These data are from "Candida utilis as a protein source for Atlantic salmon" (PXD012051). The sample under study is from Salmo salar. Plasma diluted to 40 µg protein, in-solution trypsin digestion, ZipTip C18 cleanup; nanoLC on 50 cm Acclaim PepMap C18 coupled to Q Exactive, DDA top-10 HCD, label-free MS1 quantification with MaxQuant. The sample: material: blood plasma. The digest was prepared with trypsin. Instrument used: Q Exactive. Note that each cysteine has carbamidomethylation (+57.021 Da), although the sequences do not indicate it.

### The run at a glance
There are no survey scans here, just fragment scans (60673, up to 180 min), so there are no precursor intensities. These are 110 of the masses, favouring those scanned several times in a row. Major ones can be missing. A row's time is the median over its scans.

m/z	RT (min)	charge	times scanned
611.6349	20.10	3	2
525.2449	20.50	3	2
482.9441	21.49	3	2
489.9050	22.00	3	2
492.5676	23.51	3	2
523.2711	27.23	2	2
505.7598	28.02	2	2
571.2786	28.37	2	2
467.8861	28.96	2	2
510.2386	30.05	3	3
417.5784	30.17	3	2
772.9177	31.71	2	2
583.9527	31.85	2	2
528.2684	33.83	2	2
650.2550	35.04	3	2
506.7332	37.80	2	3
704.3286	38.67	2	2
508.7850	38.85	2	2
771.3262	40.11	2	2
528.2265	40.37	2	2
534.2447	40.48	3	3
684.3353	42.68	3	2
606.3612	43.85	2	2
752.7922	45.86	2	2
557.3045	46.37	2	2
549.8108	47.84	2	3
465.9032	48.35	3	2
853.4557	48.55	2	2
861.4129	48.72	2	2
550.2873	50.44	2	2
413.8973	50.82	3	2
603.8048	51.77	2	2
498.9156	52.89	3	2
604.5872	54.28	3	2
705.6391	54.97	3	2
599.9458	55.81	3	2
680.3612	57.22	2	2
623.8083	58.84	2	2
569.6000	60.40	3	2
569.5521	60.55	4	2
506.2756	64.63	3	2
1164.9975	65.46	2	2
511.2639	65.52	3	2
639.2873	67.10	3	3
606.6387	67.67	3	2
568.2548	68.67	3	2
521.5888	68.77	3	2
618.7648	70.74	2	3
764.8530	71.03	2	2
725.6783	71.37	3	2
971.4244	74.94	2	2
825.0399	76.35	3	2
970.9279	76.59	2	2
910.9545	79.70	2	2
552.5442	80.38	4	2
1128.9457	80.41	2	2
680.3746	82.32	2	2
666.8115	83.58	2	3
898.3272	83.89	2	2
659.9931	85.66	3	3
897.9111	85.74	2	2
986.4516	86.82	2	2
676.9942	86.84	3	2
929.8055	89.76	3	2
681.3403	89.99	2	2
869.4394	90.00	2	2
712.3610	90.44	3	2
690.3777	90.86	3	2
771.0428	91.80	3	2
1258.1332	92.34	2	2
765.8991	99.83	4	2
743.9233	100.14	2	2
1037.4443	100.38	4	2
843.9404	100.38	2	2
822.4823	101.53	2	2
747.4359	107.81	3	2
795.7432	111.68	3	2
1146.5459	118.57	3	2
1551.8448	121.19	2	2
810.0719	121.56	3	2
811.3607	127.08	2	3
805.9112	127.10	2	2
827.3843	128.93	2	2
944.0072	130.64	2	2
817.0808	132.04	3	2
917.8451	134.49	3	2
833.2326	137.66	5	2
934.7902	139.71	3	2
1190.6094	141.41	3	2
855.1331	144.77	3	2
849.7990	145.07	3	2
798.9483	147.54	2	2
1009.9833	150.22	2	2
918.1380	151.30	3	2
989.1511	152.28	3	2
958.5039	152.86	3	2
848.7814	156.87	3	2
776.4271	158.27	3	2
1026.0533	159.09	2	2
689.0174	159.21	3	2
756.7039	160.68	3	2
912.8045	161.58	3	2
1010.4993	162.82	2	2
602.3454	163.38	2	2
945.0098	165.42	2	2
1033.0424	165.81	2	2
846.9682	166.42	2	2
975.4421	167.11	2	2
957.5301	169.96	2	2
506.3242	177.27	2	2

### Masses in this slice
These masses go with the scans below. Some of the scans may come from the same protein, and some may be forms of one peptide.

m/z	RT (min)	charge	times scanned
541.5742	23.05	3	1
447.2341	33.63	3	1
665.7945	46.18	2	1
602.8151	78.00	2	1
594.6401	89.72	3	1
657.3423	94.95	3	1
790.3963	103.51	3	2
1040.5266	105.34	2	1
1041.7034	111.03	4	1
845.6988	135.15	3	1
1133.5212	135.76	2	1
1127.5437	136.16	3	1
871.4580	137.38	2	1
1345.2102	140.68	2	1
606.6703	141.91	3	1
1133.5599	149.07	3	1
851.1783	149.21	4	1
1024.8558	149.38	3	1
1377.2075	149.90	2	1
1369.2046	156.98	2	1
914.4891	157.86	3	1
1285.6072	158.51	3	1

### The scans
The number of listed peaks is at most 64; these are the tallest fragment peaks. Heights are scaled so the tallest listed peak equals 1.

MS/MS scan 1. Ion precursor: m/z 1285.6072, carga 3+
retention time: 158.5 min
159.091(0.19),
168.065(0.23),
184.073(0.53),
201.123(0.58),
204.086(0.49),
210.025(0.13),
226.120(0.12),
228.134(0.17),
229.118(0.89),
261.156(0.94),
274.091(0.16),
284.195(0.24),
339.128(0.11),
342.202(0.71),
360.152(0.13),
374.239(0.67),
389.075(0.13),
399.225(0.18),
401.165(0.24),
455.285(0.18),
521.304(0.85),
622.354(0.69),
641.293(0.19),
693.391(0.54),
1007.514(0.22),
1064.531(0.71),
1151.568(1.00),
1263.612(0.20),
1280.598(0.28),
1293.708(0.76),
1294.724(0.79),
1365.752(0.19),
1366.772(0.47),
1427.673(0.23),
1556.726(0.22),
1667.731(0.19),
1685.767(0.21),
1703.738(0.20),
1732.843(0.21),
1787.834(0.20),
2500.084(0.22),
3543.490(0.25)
First choice: DIILGDDGSYSYVLSGNTWLEEFESGGEQATFLNK
Reliability: very likely
Fragment assignments: y11 1151.568 | y2 261.156 | b2 229.118 | y4 521.304 | y10 1064.531 | b3 342.202 | y5 622.354 | y3 374.239 | a2 201.123 | y6 693.391 | y12 1280.598 | int LGDD 401.165 | int ILG 284.195 | y13 1427.673 | y14 1556.726 | y9 1007.514 | y15 1685.767 | imm(W) 159.091 | b4 455.285 | int ILGD 399.225 | int LN 228.134 | int SGNT 360.152

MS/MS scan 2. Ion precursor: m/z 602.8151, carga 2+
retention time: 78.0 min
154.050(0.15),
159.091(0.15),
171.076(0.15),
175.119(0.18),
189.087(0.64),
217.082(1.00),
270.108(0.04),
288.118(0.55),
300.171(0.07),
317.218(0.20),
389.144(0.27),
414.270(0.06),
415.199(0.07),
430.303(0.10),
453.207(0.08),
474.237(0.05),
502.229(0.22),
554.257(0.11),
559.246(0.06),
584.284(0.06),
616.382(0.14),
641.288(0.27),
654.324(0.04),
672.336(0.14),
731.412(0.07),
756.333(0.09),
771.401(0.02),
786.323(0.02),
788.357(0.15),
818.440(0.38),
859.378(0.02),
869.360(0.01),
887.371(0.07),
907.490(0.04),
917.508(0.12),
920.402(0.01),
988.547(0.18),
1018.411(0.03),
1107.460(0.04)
First choice: SEAVSDWLVAK
Reliability: near certain
Fragment assignments: b2 217.082 | a2 189.087 | b3 288.118 | y7 818.440 | int SDW 389.144 | int SDWL 502.229 | y3 317.218 | y9 988.547 | imm(W) 159.091 | y5 616.382 | y8 917.508 | y4 430.303 | int WL 300.171 | int DWL 415.199 | y6 731.412 | b3-H2O 270.108

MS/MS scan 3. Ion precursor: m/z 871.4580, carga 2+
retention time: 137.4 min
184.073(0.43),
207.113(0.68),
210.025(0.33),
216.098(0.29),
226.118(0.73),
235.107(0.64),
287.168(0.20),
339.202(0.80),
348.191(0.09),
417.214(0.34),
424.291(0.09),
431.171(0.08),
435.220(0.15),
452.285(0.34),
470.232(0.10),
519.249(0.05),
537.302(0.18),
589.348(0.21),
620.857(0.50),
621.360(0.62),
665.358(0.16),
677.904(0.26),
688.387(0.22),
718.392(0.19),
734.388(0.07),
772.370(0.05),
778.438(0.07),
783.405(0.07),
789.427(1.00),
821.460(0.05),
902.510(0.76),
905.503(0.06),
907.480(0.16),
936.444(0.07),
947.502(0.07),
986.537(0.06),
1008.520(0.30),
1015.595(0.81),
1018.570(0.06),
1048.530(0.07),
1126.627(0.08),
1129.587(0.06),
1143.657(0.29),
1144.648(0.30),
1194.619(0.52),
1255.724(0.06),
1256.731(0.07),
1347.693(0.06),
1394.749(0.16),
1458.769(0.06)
First choice: AYLSIWTELQNYIK
Reliability: near certain
Fragment assignments: a2 207.113 | b2 235.107 | y9 1194.619 | b4-H2O 417.214 | y8 1008.520 | y4 537.302 | y7 907.480 | y11 1394.749 | y5 665.358 | b4 435.220 | b3 348.191 | b6 734.388 | y6 778.438

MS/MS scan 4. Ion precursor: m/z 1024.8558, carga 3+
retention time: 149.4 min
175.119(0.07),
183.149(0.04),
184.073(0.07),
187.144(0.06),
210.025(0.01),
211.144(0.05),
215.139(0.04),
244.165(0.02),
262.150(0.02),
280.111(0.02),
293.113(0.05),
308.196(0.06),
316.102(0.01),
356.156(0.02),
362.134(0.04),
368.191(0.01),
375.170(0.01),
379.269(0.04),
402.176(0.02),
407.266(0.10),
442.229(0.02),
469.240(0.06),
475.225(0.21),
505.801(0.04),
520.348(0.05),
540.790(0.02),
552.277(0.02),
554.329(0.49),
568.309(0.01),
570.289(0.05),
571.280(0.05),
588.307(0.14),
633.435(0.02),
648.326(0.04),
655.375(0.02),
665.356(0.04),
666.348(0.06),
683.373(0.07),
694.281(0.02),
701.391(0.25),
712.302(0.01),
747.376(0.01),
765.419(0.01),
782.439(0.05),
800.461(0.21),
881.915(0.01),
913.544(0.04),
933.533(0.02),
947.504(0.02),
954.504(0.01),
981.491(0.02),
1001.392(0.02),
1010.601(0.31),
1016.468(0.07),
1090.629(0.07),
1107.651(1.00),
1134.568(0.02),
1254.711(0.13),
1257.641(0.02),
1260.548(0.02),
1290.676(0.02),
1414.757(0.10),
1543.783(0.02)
First choice: TLTGNTIVFGFGGTYECFPPLVLIGNER
Reliability: very likely
Fragment assignments: y10 1107.651 | y10^2+ 554.329 | y9 1010.601 | b7 701.391 | b8 800.461 | y4 475.225 | b6 588.307 | y11 1254.711 | y12 1414.757 | int PPLV 407.266 | y1 175.119 | y10-NH3 1090.629 | b7-H2O 683.373 | a2 187.144 | int PPL 308.196 | b5-H2O 469.240 | b8-H2O 782.439 | b6-NH3 571.280 | int YE 293.113 | int PL 211.144 | int PPLVL 520.348 | b6-H2O 570.289 | int PL-CO 183.149 | y9^2+ 505.801 | b2 215.139 | y8 913.544 | y13 1543.783 | int PPLVLI 633.435 | b11-NH3 1134.568 | b9 947.504

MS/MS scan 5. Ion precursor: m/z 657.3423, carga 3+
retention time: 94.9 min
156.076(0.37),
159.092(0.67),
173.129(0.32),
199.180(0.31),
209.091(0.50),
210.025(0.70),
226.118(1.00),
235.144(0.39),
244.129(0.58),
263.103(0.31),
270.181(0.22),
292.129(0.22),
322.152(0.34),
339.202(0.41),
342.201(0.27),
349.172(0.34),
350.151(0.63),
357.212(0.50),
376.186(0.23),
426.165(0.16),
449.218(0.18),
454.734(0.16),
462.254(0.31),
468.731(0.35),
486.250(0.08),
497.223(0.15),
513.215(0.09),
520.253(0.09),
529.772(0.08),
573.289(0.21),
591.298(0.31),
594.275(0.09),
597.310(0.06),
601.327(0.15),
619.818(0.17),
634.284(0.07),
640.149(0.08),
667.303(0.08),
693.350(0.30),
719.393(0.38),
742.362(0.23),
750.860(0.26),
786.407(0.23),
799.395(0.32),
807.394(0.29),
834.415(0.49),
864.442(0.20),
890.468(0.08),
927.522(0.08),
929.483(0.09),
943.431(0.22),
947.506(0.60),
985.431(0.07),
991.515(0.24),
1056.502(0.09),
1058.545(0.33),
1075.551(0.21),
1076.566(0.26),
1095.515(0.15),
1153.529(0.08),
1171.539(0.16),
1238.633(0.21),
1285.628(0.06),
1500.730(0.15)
First choice: DKLIDFYQLDKELSDK
Reliability: near certain
Fragment assignments: b2-H2O 226.118 | y8 947.506 | b2 244.129 | b3 357.212 | y7 834.415 | b3-H2O 339.202 | y6 719.393 | y3 349.172 | y9-NH3 1058.545 | y5 591.298 | int DF 263.103 | y4 462.254 | y11^2+ 693.350 | y13^2+ 807.394 | int LID 342.201 | y12^2+ 750.860 | y12-NH3^2+ 742.362 | int IDF 376.186 | int YQ 292.129 | y9 1075.551 | y10 1238.633 | y5-H2O 573.289 | y10^2+ 619.818 | int DFY 426.165 | y12 1500.730 | y8-H2O 929.483 | y9-NH3^2+ 529.772

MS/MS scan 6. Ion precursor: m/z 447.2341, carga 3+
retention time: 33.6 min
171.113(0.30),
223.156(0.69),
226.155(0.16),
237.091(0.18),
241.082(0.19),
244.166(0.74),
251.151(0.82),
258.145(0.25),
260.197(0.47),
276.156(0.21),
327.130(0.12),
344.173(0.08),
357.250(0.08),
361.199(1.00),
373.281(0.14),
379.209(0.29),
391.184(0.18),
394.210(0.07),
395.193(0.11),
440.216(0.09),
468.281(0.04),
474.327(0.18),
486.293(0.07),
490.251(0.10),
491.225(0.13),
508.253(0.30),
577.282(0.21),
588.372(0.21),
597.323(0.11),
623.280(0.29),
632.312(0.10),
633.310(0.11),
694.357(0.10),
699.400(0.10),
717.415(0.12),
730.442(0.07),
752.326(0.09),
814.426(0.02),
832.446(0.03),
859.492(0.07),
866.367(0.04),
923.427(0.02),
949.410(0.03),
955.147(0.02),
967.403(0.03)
First choice: HIQEDENTLIK
Reliability: near certain
Fragment assignments: b3-H2O 361.199 | b2 251.151 | a2 223.156 | y2 260.197 | b4 508.253 | b3 379.209 | b5 623.280 | y5 588.372 | y4 474.327 | y3 373.281 | b4-NH3 491.225 | y6 717.415 | y6-H2O 699.400 | b6 752.326 | b7 866.367 | y7 832.446 | b8-H2O 949.410 | y7-H2O 814.426

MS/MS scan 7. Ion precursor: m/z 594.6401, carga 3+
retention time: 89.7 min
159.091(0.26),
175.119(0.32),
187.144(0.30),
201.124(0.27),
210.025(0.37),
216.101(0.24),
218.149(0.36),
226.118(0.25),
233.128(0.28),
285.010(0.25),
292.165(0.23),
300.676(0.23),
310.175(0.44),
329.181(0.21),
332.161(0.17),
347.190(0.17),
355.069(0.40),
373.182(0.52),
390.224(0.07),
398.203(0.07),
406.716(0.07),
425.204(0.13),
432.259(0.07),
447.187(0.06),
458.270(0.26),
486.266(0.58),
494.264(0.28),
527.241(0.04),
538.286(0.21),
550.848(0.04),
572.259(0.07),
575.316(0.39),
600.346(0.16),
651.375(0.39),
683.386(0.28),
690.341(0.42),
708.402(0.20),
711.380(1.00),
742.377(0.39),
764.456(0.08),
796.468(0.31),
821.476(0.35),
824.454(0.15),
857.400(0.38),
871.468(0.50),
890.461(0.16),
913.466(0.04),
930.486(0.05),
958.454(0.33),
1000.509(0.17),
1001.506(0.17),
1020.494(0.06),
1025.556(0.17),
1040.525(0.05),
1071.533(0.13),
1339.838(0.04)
First choice: SERIPQLTDFTFEAK
Reliability: near certain
Fragment assignments: b6 711.380 | b4 486.266 | b3 373.182 | y6 742.377 | y7 857.400 | y2 218.149 | y8 958.454 | a7 796.468 | a6 683.386 | y4 494.264 | y2-NH3 201.124 | a4 458.270 | b5^2+ 292.165 | y3-H2O 329.181 | y3 347.190 | b7 824.454 | y9 1071.533 | b9 1040.525
Apparently also in the isolation window: VEQLKQDLAPYAESLDSEALR, 4+, precursor 594.56. Ions: y1 175.119 | y5 575.316 | y6 690.341 | y8 890.461 | b9 1025.556

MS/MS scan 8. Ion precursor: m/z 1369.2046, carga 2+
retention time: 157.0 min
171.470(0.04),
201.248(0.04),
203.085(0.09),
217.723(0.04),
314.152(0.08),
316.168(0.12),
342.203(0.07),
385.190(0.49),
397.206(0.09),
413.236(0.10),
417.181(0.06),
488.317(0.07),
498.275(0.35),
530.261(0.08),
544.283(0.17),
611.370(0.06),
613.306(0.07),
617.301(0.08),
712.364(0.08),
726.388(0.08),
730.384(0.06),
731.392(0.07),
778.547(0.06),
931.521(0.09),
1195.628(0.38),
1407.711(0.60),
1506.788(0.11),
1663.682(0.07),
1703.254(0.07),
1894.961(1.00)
First choice: MAILDVSLPSGFVPDYTSLNELLSR
Reliability: very likely
Fragment assignments: y17 1894.961 | y12 1407.711 | y10 1195.628 | b5 544.283 | b3 316.168 | y13 1506.788 | int AILD 413.236 | b2 203.085 | y8 931.521 | b7-H2O 712.364 | y4 488.317 | y6 731.392 | int ILD 342.203 | b7 730.384

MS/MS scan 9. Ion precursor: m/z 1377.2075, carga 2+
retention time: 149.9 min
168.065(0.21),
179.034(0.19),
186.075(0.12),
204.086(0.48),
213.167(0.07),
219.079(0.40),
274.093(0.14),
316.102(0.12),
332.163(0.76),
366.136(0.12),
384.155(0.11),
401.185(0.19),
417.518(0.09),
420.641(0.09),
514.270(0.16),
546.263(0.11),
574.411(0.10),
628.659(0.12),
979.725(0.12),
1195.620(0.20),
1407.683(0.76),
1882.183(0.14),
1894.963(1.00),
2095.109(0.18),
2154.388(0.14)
First choice: M(+15.99)AILDVSLPSGFVPDYTSLNELLSR
Reliability: toss-up
Fragment assignments: y17 1894.963 | b3 332.163 | b2 219.079 | y10 1195.620 | y19 2095.109

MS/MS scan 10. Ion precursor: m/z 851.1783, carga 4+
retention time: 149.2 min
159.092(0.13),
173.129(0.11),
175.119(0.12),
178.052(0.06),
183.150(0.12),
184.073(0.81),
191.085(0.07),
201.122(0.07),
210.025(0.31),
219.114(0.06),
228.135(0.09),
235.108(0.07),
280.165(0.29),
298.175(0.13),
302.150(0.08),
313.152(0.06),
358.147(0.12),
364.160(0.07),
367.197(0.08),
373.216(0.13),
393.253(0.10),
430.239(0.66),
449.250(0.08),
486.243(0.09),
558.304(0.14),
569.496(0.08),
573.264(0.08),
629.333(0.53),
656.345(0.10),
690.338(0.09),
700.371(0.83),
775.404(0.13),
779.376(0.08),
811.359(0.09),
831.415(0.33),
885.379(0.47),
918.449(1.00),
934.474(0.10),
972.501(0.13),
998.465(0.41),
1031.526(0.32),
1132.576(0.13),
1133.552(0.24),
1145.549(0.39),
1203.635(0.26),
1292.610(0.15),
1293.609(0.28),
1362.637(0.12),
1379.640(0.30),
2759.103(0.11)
First choice: IAGYHDNNIFFSPLSISTAFATLSMAAQGPTR picked at isotope +3
Reliability: near certain
Fragment assignments: y9 918.449 | y7 700.371 | y4 430.239 | y6 629.333 | b8 885.379 | b9 998.465 | b10 1145.549 | y8 831.415 | y10 1031.526 | b12 1379.640 | int SPL-H2O 280.165 | b11 13C 1293.609 | y12 1203.635 | b11 1292.610 | y5 558.304 | int SPL 298.175 | y3 373.216 | y11 1132.576 | y1 175.119 | b12-NH3 1362.637 | int LS-CO 173.129 | int NI 228.135 | b10^2+ 573.264 | int LS 201.122 | int FS 235.108 | int AF 219.114

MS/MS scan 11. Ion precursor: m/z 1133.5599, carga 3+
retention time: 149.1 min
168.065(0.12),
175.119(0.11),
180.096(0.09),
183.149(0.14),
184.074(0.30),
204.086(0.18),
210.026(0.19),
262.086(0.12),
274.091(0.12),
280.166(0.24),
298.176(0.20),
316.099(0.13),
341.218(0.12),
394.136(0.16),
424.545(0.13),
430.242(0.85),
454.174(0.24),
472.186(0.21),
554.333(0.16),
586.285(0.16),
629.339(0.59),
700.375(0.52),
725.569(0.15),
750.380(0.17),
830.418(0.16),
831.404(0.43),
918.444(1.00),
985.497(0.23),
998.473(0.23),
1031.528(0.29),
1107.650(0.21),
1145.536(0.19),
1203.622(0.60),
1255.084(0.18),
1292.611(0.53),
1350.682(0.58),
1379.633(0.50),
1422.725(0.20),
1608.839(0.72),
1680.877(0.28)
First choice: IAGYHDNNIFFSPLSISTAFATLSMAAQGPTR
Reliability: very likely
Fragment assignments: y9 918.444 | y4 430.242 | y12 1203.622 | y6 629.339 | y13 1350.682 | b11 1292.611 | y7 700.375 | b12 1379.633 | y8 831.404 | y10 1031.528 | int SPL-H2O 280.166 | b9 998.473 | int SPL 298.176 | b10 1145.536 | y1 175.119

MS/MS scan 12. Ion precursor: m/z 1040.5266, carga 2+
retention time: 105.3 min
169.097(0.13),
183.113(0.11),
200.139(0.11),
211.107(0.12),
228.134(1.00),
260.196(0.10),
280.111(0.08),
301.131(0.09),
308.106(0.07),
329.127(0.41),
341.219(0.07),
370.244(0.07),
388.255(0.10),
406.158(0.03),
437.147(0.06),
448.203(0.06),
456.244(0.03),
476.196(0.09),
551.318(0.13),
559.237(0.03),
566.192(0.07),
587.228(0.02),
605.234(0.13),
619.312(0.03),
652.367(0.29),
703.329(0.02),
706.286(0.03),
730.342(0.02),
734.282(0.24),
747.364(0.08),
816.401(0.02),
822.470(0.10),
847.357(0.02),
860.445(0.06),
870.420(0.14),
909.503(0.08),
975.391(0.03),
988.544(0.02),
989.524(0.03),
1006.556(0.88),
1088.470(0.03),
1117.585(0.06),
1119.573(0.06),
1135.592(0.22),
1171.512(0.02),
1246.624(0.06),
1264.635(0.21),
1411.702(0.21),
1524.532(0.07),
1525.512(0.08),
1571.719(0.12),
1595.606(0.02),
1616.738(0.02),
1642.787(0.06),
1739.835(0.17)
First choice: LNIPACFEEPSGITYQLK
Reliability: near certain
Fragment assignments: b2 228.134 | y9 1006.556 | int PAC 329.127 | y5 652.367 | int PACFEE 734.282 | y10 1135.592 | y12 1411.702 | y11 1264.635 | y15 1739.835 | y15^2+ 870.420 | int PACFE 605.234 | int PA 169.097 | y4 551.318 | b2-NH3 211.107 | y13 1571.719 | a2 200.139 | y2 260.196 | y7 822.470 | y3 388.255 | int PACF 476.196 | y8 909.503 | int CF-CO 280.111 | int CF 308.106 | b3 341.219 | y3-H2O 370.244 | int CFEE 566.192 | int CFE 437.147 | y10-H2O 1117.585 | y11-H2O 1246.624 | y14 1642.787 | y9-NH3 989.524 | int PSGITY 619.312 | int FEE 406.158 | int PSGIT 456.244 | b7 816.401 | y9-H2O 988.544

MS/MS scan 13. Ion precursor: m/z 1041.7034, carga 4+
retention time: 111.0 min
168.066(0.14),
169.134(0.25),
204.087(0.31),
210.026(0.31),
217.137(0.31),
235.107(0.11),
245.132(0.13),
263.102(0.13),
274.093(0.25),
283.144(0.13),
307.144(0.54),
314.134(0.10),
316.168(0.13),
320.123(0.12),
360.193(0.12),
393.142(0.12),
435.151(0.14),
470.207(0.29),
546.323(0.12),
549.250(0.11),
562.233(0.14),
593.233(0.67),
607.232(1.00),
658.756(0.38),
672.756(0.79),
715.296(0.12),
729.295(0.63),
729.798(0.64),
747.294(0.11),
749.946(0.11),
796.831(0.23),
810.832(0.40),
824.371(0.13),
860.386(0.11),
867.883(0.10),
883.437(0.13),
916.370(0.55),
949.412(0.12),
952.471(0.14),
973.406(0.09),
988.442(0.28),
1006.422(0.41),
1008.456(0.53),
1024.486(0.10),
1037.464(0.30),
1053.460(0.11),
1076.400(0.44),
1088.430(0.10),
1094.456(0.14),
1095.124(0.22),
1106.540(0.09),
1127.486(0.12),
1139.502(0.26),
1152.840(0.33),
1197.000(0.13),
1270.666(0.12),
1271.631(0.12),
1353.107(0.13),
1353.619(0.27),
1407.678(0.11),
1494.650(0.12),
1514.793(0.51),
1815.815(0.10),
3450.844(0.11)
First choice: RNPWSCDCHMLYLYDYVAEHGHMVEDLSNVYCK picked at isotope +2
Reliability: very likely
Fragment assignments: b9^2+ 607.232 | b10^2+ 672.756 | b11^2+ 13C 729.798 | b11^2+ 729.295 | b7 916.370 | y2 307.144 | b8 1076.400 | b15^2+ 1006.422 | b12^2+ 810.832 | y3 470.207 | y22^2+ 13C 1353.619 | y22^2+ 1353.107 | y7 883.437 | y9 1127.486 | y12 1494.650

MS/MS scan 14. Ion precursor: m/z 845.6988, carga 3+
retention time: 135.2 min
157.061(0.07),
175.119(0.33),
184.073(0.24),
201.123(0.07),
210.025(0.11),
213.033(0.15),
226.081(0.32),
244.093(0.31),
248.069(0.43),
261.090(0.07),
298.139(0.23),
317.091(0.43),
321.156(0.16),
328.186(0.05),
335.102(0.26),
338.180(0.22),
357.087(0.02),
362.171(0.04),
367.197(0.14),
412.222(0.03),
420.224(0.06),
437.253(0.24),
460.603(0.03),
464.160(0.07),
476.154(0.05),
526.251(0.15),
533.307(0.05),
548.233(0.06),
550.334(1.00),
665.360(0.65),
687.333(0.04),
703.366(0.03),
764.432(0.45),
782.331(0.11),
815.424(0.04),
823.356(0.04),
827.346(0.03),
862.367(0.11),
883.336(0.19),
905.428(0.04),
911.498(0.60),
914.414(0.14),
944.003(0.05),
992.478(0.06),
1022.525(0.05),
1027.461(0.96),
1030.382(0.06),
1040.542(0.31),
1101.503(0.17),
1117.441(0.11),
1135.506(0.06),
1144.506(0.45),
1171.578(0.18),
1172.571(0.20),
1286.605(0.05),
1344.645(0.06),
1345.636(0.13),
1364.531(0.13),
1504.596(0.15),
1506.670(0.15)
First choice: SCSFPEALDYGDMEFVDIVYR plus a sodium ion in place of a proton (+21.982 Da), site not determined
Reliability: very likely
Fragment assignments: y4 550.334 | y17^2+ 1027.461 | y5 665.360 | y7 911.498 | y6 764.432 | y19^2+ 1144.506 | b2 248.069 | b3-H2O 317.091 | y1 175.119 | y8 1040.542 | b3 335.102 | y3 437.253 | int PEA 298.139 | y2 338.180 | y9 1171.578 | y2-NH3 321.156 | y15^2+ 914.414 | b4-H2O 464.160 | int ME 261.090 | int PEALD(+21.98) 548.233 | y3-NH3 420.224 | y19-H2O^2+ 1135.506 | y10 1286.605 | int VDI 328.186 | y8-H2O 1022.525 | y4-NH3 533.307 | int FVD 362.171

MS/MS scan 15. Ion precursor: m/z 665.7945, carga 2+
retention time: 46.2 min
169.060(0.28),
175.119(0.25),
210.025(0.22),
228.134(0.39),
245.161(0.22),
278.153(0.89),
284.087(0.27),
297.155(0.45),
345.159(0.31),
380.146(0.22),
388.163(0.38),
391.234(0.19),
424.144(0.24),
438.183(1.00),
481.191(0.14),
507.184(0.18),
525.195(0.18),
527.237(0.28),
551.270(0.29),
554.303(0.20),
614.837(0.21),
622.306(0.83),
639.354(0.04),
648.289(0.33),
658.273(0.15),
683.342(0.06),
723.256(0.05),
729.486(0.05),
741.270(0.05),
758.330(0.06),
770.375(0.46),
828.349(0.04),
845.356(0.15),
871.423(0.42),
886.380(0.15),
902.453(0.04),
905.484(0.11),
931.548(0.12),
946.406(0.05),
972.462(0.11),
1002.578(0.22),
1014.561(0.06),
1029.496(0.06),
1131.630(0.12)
First choice: EGDGTTSEYIMK
Reliability: near certain
Fragment assignments: y2 278.153 | y6 770.375 | y7 871.423 | b2-H2O 169.060 | b3-H2O 284.087 | int SEY 380.146 | y4 554.303 | y3 391.234 | int TSEY 481.191 | y8 972.462 | y5 683.342 | y9 1029.496

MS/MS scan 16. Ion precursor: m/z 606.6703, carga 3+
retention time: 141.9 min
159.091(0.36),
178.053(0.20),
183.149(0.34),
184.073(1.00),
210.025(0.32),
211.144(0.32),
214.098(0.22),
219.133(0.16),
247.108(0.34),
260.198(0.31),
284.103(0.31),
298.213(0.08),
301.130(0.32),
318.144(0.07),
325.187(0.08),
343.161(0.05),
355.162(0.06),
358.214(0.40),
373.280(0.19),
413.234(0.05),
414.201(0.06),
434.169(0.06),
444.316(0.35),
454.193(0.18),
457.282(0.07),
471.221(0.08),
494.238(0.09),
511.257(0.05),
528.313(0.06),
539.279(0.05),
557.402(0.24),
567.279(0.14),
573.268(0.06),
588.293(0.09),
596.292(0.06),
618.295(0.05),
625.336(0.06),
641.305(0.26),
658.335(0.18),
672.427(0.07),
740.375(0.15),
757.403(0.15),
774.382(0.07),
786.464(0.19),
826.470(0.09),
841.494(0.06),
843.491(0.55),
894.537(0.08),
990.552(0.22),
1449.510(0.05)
First choice: WNPIFVAFGNDIALIK
Reliability: near certain
Fragment assignments: y8 843.491 | int PIF 358.214 | imm(W) 159.091 | y4 444.316 | int PI-CO 183.149 | b2 301.130 | int PI 211.144 | y2 260.198 | b2-NH3 284.103 | b5-NH3 641.305 | y5 557.402 | y9 990.552 | y3 373.280 | y7 786.464 | b5 658.335 | b6-NH3 740.375 | b6 757.403 | y8-NH3 826.470 | b4-NH3 494.238 | int IAL 298.213 | int NPI 325.187 | y6 672.427 | int PIFV 457.282 | int PIFVA 528.313 | int FGND 434.169 | b4 511.257 | int NDI 343.161

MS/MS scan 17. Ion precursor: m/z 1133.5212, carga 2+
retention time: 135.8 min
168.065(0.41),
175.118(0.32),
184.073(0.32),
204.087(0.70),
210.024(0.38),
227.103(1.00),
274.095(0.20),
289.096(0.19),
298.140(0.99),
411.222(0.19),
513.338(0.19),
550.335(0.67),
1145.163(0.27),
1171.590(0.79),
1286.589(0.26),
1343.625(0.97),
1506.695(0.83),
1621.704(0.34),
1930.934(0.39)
Against scan 14, the neutral mass is about 269.05 Da lighter. Recurring here: scan 14's y1, y4, y9 and y10.
First choice: SFPEALDYGDMEFVDIVYR
Reliability: very likely
Fragment assignments: int PE 227.103 | int PEA 298.140 | y11 1343.625 | y12 1506.695 | y9 1171.590 | y4 550.335 | y13 1621.704 | y1 175.118 | y10 1286.589 | int PEAL 411.222

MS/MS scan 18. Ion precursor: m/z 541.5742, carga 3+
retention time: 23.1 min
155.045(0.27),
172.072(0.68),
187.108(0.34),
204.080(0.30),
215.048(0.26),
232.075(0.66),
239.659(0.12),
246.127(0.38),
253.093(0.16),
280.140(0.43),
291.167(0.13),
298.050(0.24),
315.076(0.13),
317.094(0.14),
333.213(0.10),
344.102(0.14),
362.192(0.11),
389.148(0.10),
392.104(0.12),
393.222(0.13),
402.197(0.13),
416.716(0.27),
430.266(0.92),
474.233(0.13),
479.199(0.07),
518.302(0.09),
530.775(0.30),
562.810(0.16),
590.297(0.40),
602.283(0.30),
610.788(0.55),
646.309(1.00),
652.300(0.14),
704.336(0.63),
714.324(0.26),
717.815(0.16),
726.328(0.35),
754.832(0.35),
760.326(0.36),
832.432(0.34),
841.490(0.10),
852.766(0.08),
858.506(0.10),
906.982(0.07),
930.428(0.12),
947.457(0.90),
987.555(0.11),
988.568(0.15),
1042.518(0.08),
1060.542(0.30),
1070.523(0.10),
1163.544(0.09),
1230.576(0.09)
First choice: NGCACIDKNCPSVK
Reliability: near certain
Fragment assignments: y11^2+ 646.309 | y4 430.266 | y8 947.457 | b2 172.072 | int CA 232.075 | y6 704.336 | y10^2+ 610.788 | y5 590.297 | y12^2+ 726.328 | y13^2+ 754.832 | y7 832.432 | int SV 187.108 | int CA-CO 204.080 | y9^2+ 530.775 | y9 1060.542 | y10-NH3^2+ 602.283 | b2-NH3 155.045 | y7^2+ 416.716 | y12-NH3^2+ 717.815 | b3-NH3 315.076 | y8^2+ 474.233 | y8-NH3 930.428 | int CAC 392.104 | y3 333.213 | int CID 389.148 | y9-H2O 1042.518

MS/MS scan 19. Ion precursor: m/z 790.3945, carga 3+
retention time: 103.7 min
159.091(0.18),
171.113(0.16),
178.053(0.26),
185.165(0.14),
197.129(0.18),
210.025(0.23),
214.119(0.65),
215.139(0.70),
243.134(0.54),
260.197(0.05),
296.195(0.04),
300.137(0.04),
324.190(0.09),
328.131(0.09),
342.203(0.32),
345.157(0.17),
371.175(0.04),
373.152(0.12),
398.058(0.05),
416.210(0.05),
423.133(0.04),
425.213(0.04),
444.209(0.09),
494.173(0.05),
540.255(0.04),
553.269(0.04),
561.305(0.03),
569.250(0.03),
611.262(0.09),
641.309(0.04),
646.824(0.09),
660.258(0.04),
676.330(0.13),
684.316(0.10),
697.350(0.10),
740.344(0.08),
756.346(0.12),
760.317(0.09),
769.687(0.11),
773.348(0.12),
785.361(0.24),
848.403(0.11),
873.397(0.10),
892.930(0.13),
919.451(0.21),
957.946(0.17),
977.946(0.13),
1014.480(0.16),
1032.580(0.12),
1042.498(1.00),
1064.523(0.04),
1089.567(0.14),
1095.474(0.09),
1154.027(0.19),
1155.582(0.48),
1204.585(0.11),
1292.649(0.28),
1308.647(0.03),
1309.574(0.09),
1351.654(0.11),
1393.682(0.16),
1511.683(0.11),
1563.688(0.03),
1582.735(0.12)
First choice: ELVIMTTGMTHLGSITMQYSR
Reliability: near certain
Fragment assignments: y9 1042.498 | a2 215.139 | b2 243.134 | y10 1155.582 | b3 342.203 | y11 1292.649 | y6 785.361 | y17^2+ 957.946 | y18^2+ 1014.480 | y12 1393.682 | int LG 171.113 | y5 684.316 | y12^2+ 697.350 | b3-H2O 324.190 | y11^2+ 646.824 | y4 553.269 | y3 425.213
Apparently also in the isolation window: VNMAGSDLACFDAVKDDDWLK, 3+, precursor 790.70. Ions: b2 214.119 | y2 260.197 | b3 345.157 | y4 561.305 | y5 676.330 | y7 919.451 | y10 1204.585 | y11 1351.654 | y12 1511.683

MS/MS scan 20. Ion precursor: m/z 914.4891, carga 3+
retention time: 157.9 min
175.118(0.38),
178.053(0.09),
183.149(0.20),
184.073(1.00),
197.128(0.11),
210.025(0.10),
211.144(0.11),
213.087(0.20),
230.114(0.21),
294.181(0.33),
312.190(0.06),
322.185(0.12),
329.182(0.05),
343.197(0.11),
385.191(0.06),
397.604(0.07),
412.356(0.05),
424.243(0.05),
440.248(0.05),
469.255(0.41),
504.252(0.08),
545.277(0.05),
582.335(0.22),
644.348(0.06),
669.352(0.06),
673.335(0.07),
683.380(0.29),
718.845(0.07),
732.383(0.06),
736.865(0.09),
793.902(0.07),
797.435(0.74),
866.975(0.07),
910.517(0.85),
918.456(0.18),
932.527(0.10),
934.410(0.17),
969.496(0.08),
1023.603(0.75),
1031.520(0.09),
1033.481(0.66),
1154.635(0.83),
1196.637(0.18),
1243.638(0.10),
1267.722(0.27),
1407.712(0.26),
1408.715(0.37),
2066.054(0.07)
First choice: VKEM(+15.99)VSDLDPLTQLMLINTIFFR picked at isotope +2
Reliability: near certain
Fragment assignments: y7 910.517 | y9 1154.635 | y8 1023.603 | y6 797.435 | b9 1033.481 | y3 469.255 | y1 175.118 | int PLT-H2O 294.181 | y5 683.380 | y10 1267.722 | y4 582.335 | int TQ 230.114 | int DP 213.087 | b8 918.456 | y2 322.185 | int LTQ 343.197 | b2-NH3 211.144 | b11 1243.638 | b13^2+ 736.865 | b4 504.252 | b6-NH3 673.335 | int PLT 312.190 | int INT 329.182 | b4-CH4SO 440.248

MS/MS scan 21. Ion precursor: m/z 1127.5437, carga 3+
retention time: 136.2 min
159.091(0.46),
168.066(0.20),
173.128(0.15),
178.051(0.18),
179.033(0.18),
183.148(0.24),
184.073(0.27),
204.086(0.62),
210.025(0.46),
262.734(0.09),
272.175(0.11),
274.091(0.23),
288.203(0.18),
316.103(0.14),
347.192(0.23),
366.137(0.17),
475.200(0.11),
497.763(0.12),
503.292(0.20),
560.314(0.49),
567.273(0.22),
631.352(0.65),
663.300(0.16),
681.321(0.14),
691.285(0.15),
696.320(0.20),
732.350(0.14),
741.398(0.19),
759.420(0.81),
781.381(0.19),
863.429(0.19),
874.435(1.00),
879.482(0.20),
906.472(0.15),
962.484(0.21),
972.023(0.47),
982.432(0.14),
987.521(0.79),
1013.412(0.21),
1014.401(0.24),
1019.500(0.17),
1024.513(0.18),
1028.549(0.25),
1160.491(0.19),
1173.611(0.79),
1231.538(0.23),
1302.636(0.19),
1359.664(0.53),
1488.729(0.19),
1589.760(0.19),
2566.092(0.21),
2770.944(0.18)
First choice: SIGPEEHIWLGINDMVTEGEWLDQAGTNLR
Reliability: very likely
Fragment assignments: y8 874.435 | y7 759.420 | y10 1173.611 | y9 987.521 | y6 631.352 | y12 1359.664 | y5 560.314 | imm(W) 159.091 | y4 503.292 | y11 1302.636 | b8 863.429 | y7-H2O 741.398 | y14 1589.760 | b14^2+ 781.381 | y13 1488.729 | y2 288.203 | a2 173.128

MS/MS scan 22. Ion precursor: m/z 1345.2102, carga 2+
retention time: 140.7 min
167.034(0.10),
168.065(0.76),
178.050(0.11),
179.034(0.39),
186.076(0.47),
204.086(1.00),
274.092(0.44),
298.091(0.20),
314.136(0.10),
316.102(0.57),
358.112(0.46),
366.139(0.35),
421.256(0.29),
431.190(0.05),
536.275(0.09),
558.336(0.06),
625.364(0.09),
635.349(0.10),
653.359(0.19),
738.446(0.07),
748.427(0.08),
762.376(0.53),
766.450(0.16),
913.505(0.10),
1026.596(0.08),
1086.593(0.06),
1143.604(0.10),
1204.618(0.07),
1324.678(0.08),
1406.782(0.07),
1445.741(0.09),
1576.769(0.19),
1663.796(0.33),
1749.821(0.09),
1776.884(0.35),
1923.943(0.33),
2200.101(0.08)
First choice: LTSLTHLFLSMNQLTNLPEDVFR
Reliability: very likely
Fragment assignments: y6 762.376 | y15 1776.884 | y16 1923.943 | y14 1663.796 | y3 421.256 | y13 1576.769 | b6 653.359 | b7 766.450 | b6-H2O 635.349 | b8 913.505 | y12 1445.741 | y4 536.275 | a6 625.364 | b9 1026.596 | b7-H2O 748.427 | a7 738.446

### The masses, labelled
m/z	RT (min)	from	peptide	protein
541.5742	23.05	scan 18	NGCACIDKNCPSVK	Complement C3 (A0A1S3LZ12)
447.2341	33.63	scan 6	HIQEDENTLIK	Complement C3 (A0A1S3LZ12)
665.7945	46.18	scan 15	EGDGTTSEYIMK	Carboxypeptidase N subunit 2 (A0A1S3QZ02)
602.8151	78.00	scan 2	SEAVSDWLVAK	Complement C3 (A0A1S3LZ12)
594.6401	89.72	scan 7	SERIPQLTDFTFEAK	Complement C3 (A0A1S3LZ12)
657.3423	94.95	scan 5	DKLIDFYQLDKELSDK	Complement C3 (A0A1S3LZ12)
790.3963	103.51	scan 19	ELVIMTTGMTHLGSITMQYSR	Carboxypeptidase N subunit 2 (A0A1S3QZ02)
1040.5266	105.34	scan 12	LNIPACFEEPSGITYQLK	APOH
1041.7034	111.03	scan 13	RNPWSCDCHMLYLYDYVAEHGHMVEDLSNVYCK picked at isotope +2	Carboxypeptidase N subunit 2 (A0A1S3QZ02)
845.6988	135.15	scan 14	SCSFPEALDYGDMEFVDIVYR with a sodium ion in place of a proton (+21.982 Da) (unlocalised)	APOH
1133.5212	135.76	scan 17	SFPEALDYGDMEFVDIVYR	APOH
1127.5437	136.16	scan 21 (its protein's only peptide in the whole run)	SIGPEEHIWLGINDMVTEGEWLDQAGTNLR	TETN (rests on one peptide)
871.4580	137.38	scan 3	AYLSIWTELQNYIK	CAP1
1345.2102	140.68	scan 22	LTSLTHLFLSMNQLTNLPEDVFR	Carboxypeptidase N subunit 2 (A0A1S3QZ02)
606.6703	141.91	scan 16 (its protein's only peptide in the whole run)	WNPIFVAFGNDIALIK	ela3l (rests on one peptide)
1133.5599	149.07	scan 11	IAGYHDNNIFFSPLSISTAFATLSMAAQGPTR	Protein Z-dependent protease inhibitor isoform X1 (A0A1S3QUH2)
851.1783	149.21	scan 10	IAGYHDNNIFFSPLSISTAFATLSMAAQGPTR picked at isotope +3	Protein Z-dependent protease inhibitor isoform X1 (A0A1S3QUH2)
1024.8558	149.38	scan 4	TLTGNTIVFGFGGTYECFPPLVLIGNER	APOH
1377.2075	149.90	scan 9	M(+15.99)AILDVSLPSGFVPDYTSLNELLSR (uncertain)	Complement C3 (A0A1S3LZ12), if the peptide is right
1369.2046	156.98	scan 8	MAILDVSLPSGFVPDYTSLNELLSR	Complement C3 (A0A1S3LZ12)
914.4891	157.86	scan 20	VKEM(+15.99)VSDLDPLTQLMLINTIFFR picked at isotope +2	Protein Z-dependent protease inhibitor isoform X1 (A0A1S3QUH2)
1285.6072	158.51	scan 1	DIILGDDGSYSYVLSGNTWLEEFESGGEQATFLNK	Complement C3 (A0A1S3LZ12)

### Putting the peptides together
- Scans 1, 2, 5, 6, 7, 8 and 18: 7 peptides of Complement C3 (LOC106569365, A0A1S3LZ12). These scans cover residues 1231-1241, 1308-1322, 1387-1411, 1413-1428, 1498-1511, 1539-1549 and 1600-1634 of its 1642 residues. Scan 9 may belong here too.
- Scans 4, 12, 14 and 17: 4 peptides of Beta-2-glycoprotein 1 (APOH, C0H7U1). These scans cover residues 85-105, 160-187 and 322-339 of its 350 residues.
- Scans 10, 11 and 20: 2 peptides of Protein Z-dependent protease inhibitor isoform X1 (LOC106596263, A0A1S3QUH2). These scans cover residues 48-79 and 176-198 of its 405 residues.
- Scans 13, 15, 19 and 22: 4 peptides of Carboxypeptidase N subunit 2 (zgc:153913, A0A1S3QZ02). These scans cover residues 58-78, 291-313, 397-429 and 503-514 of its 532 residues.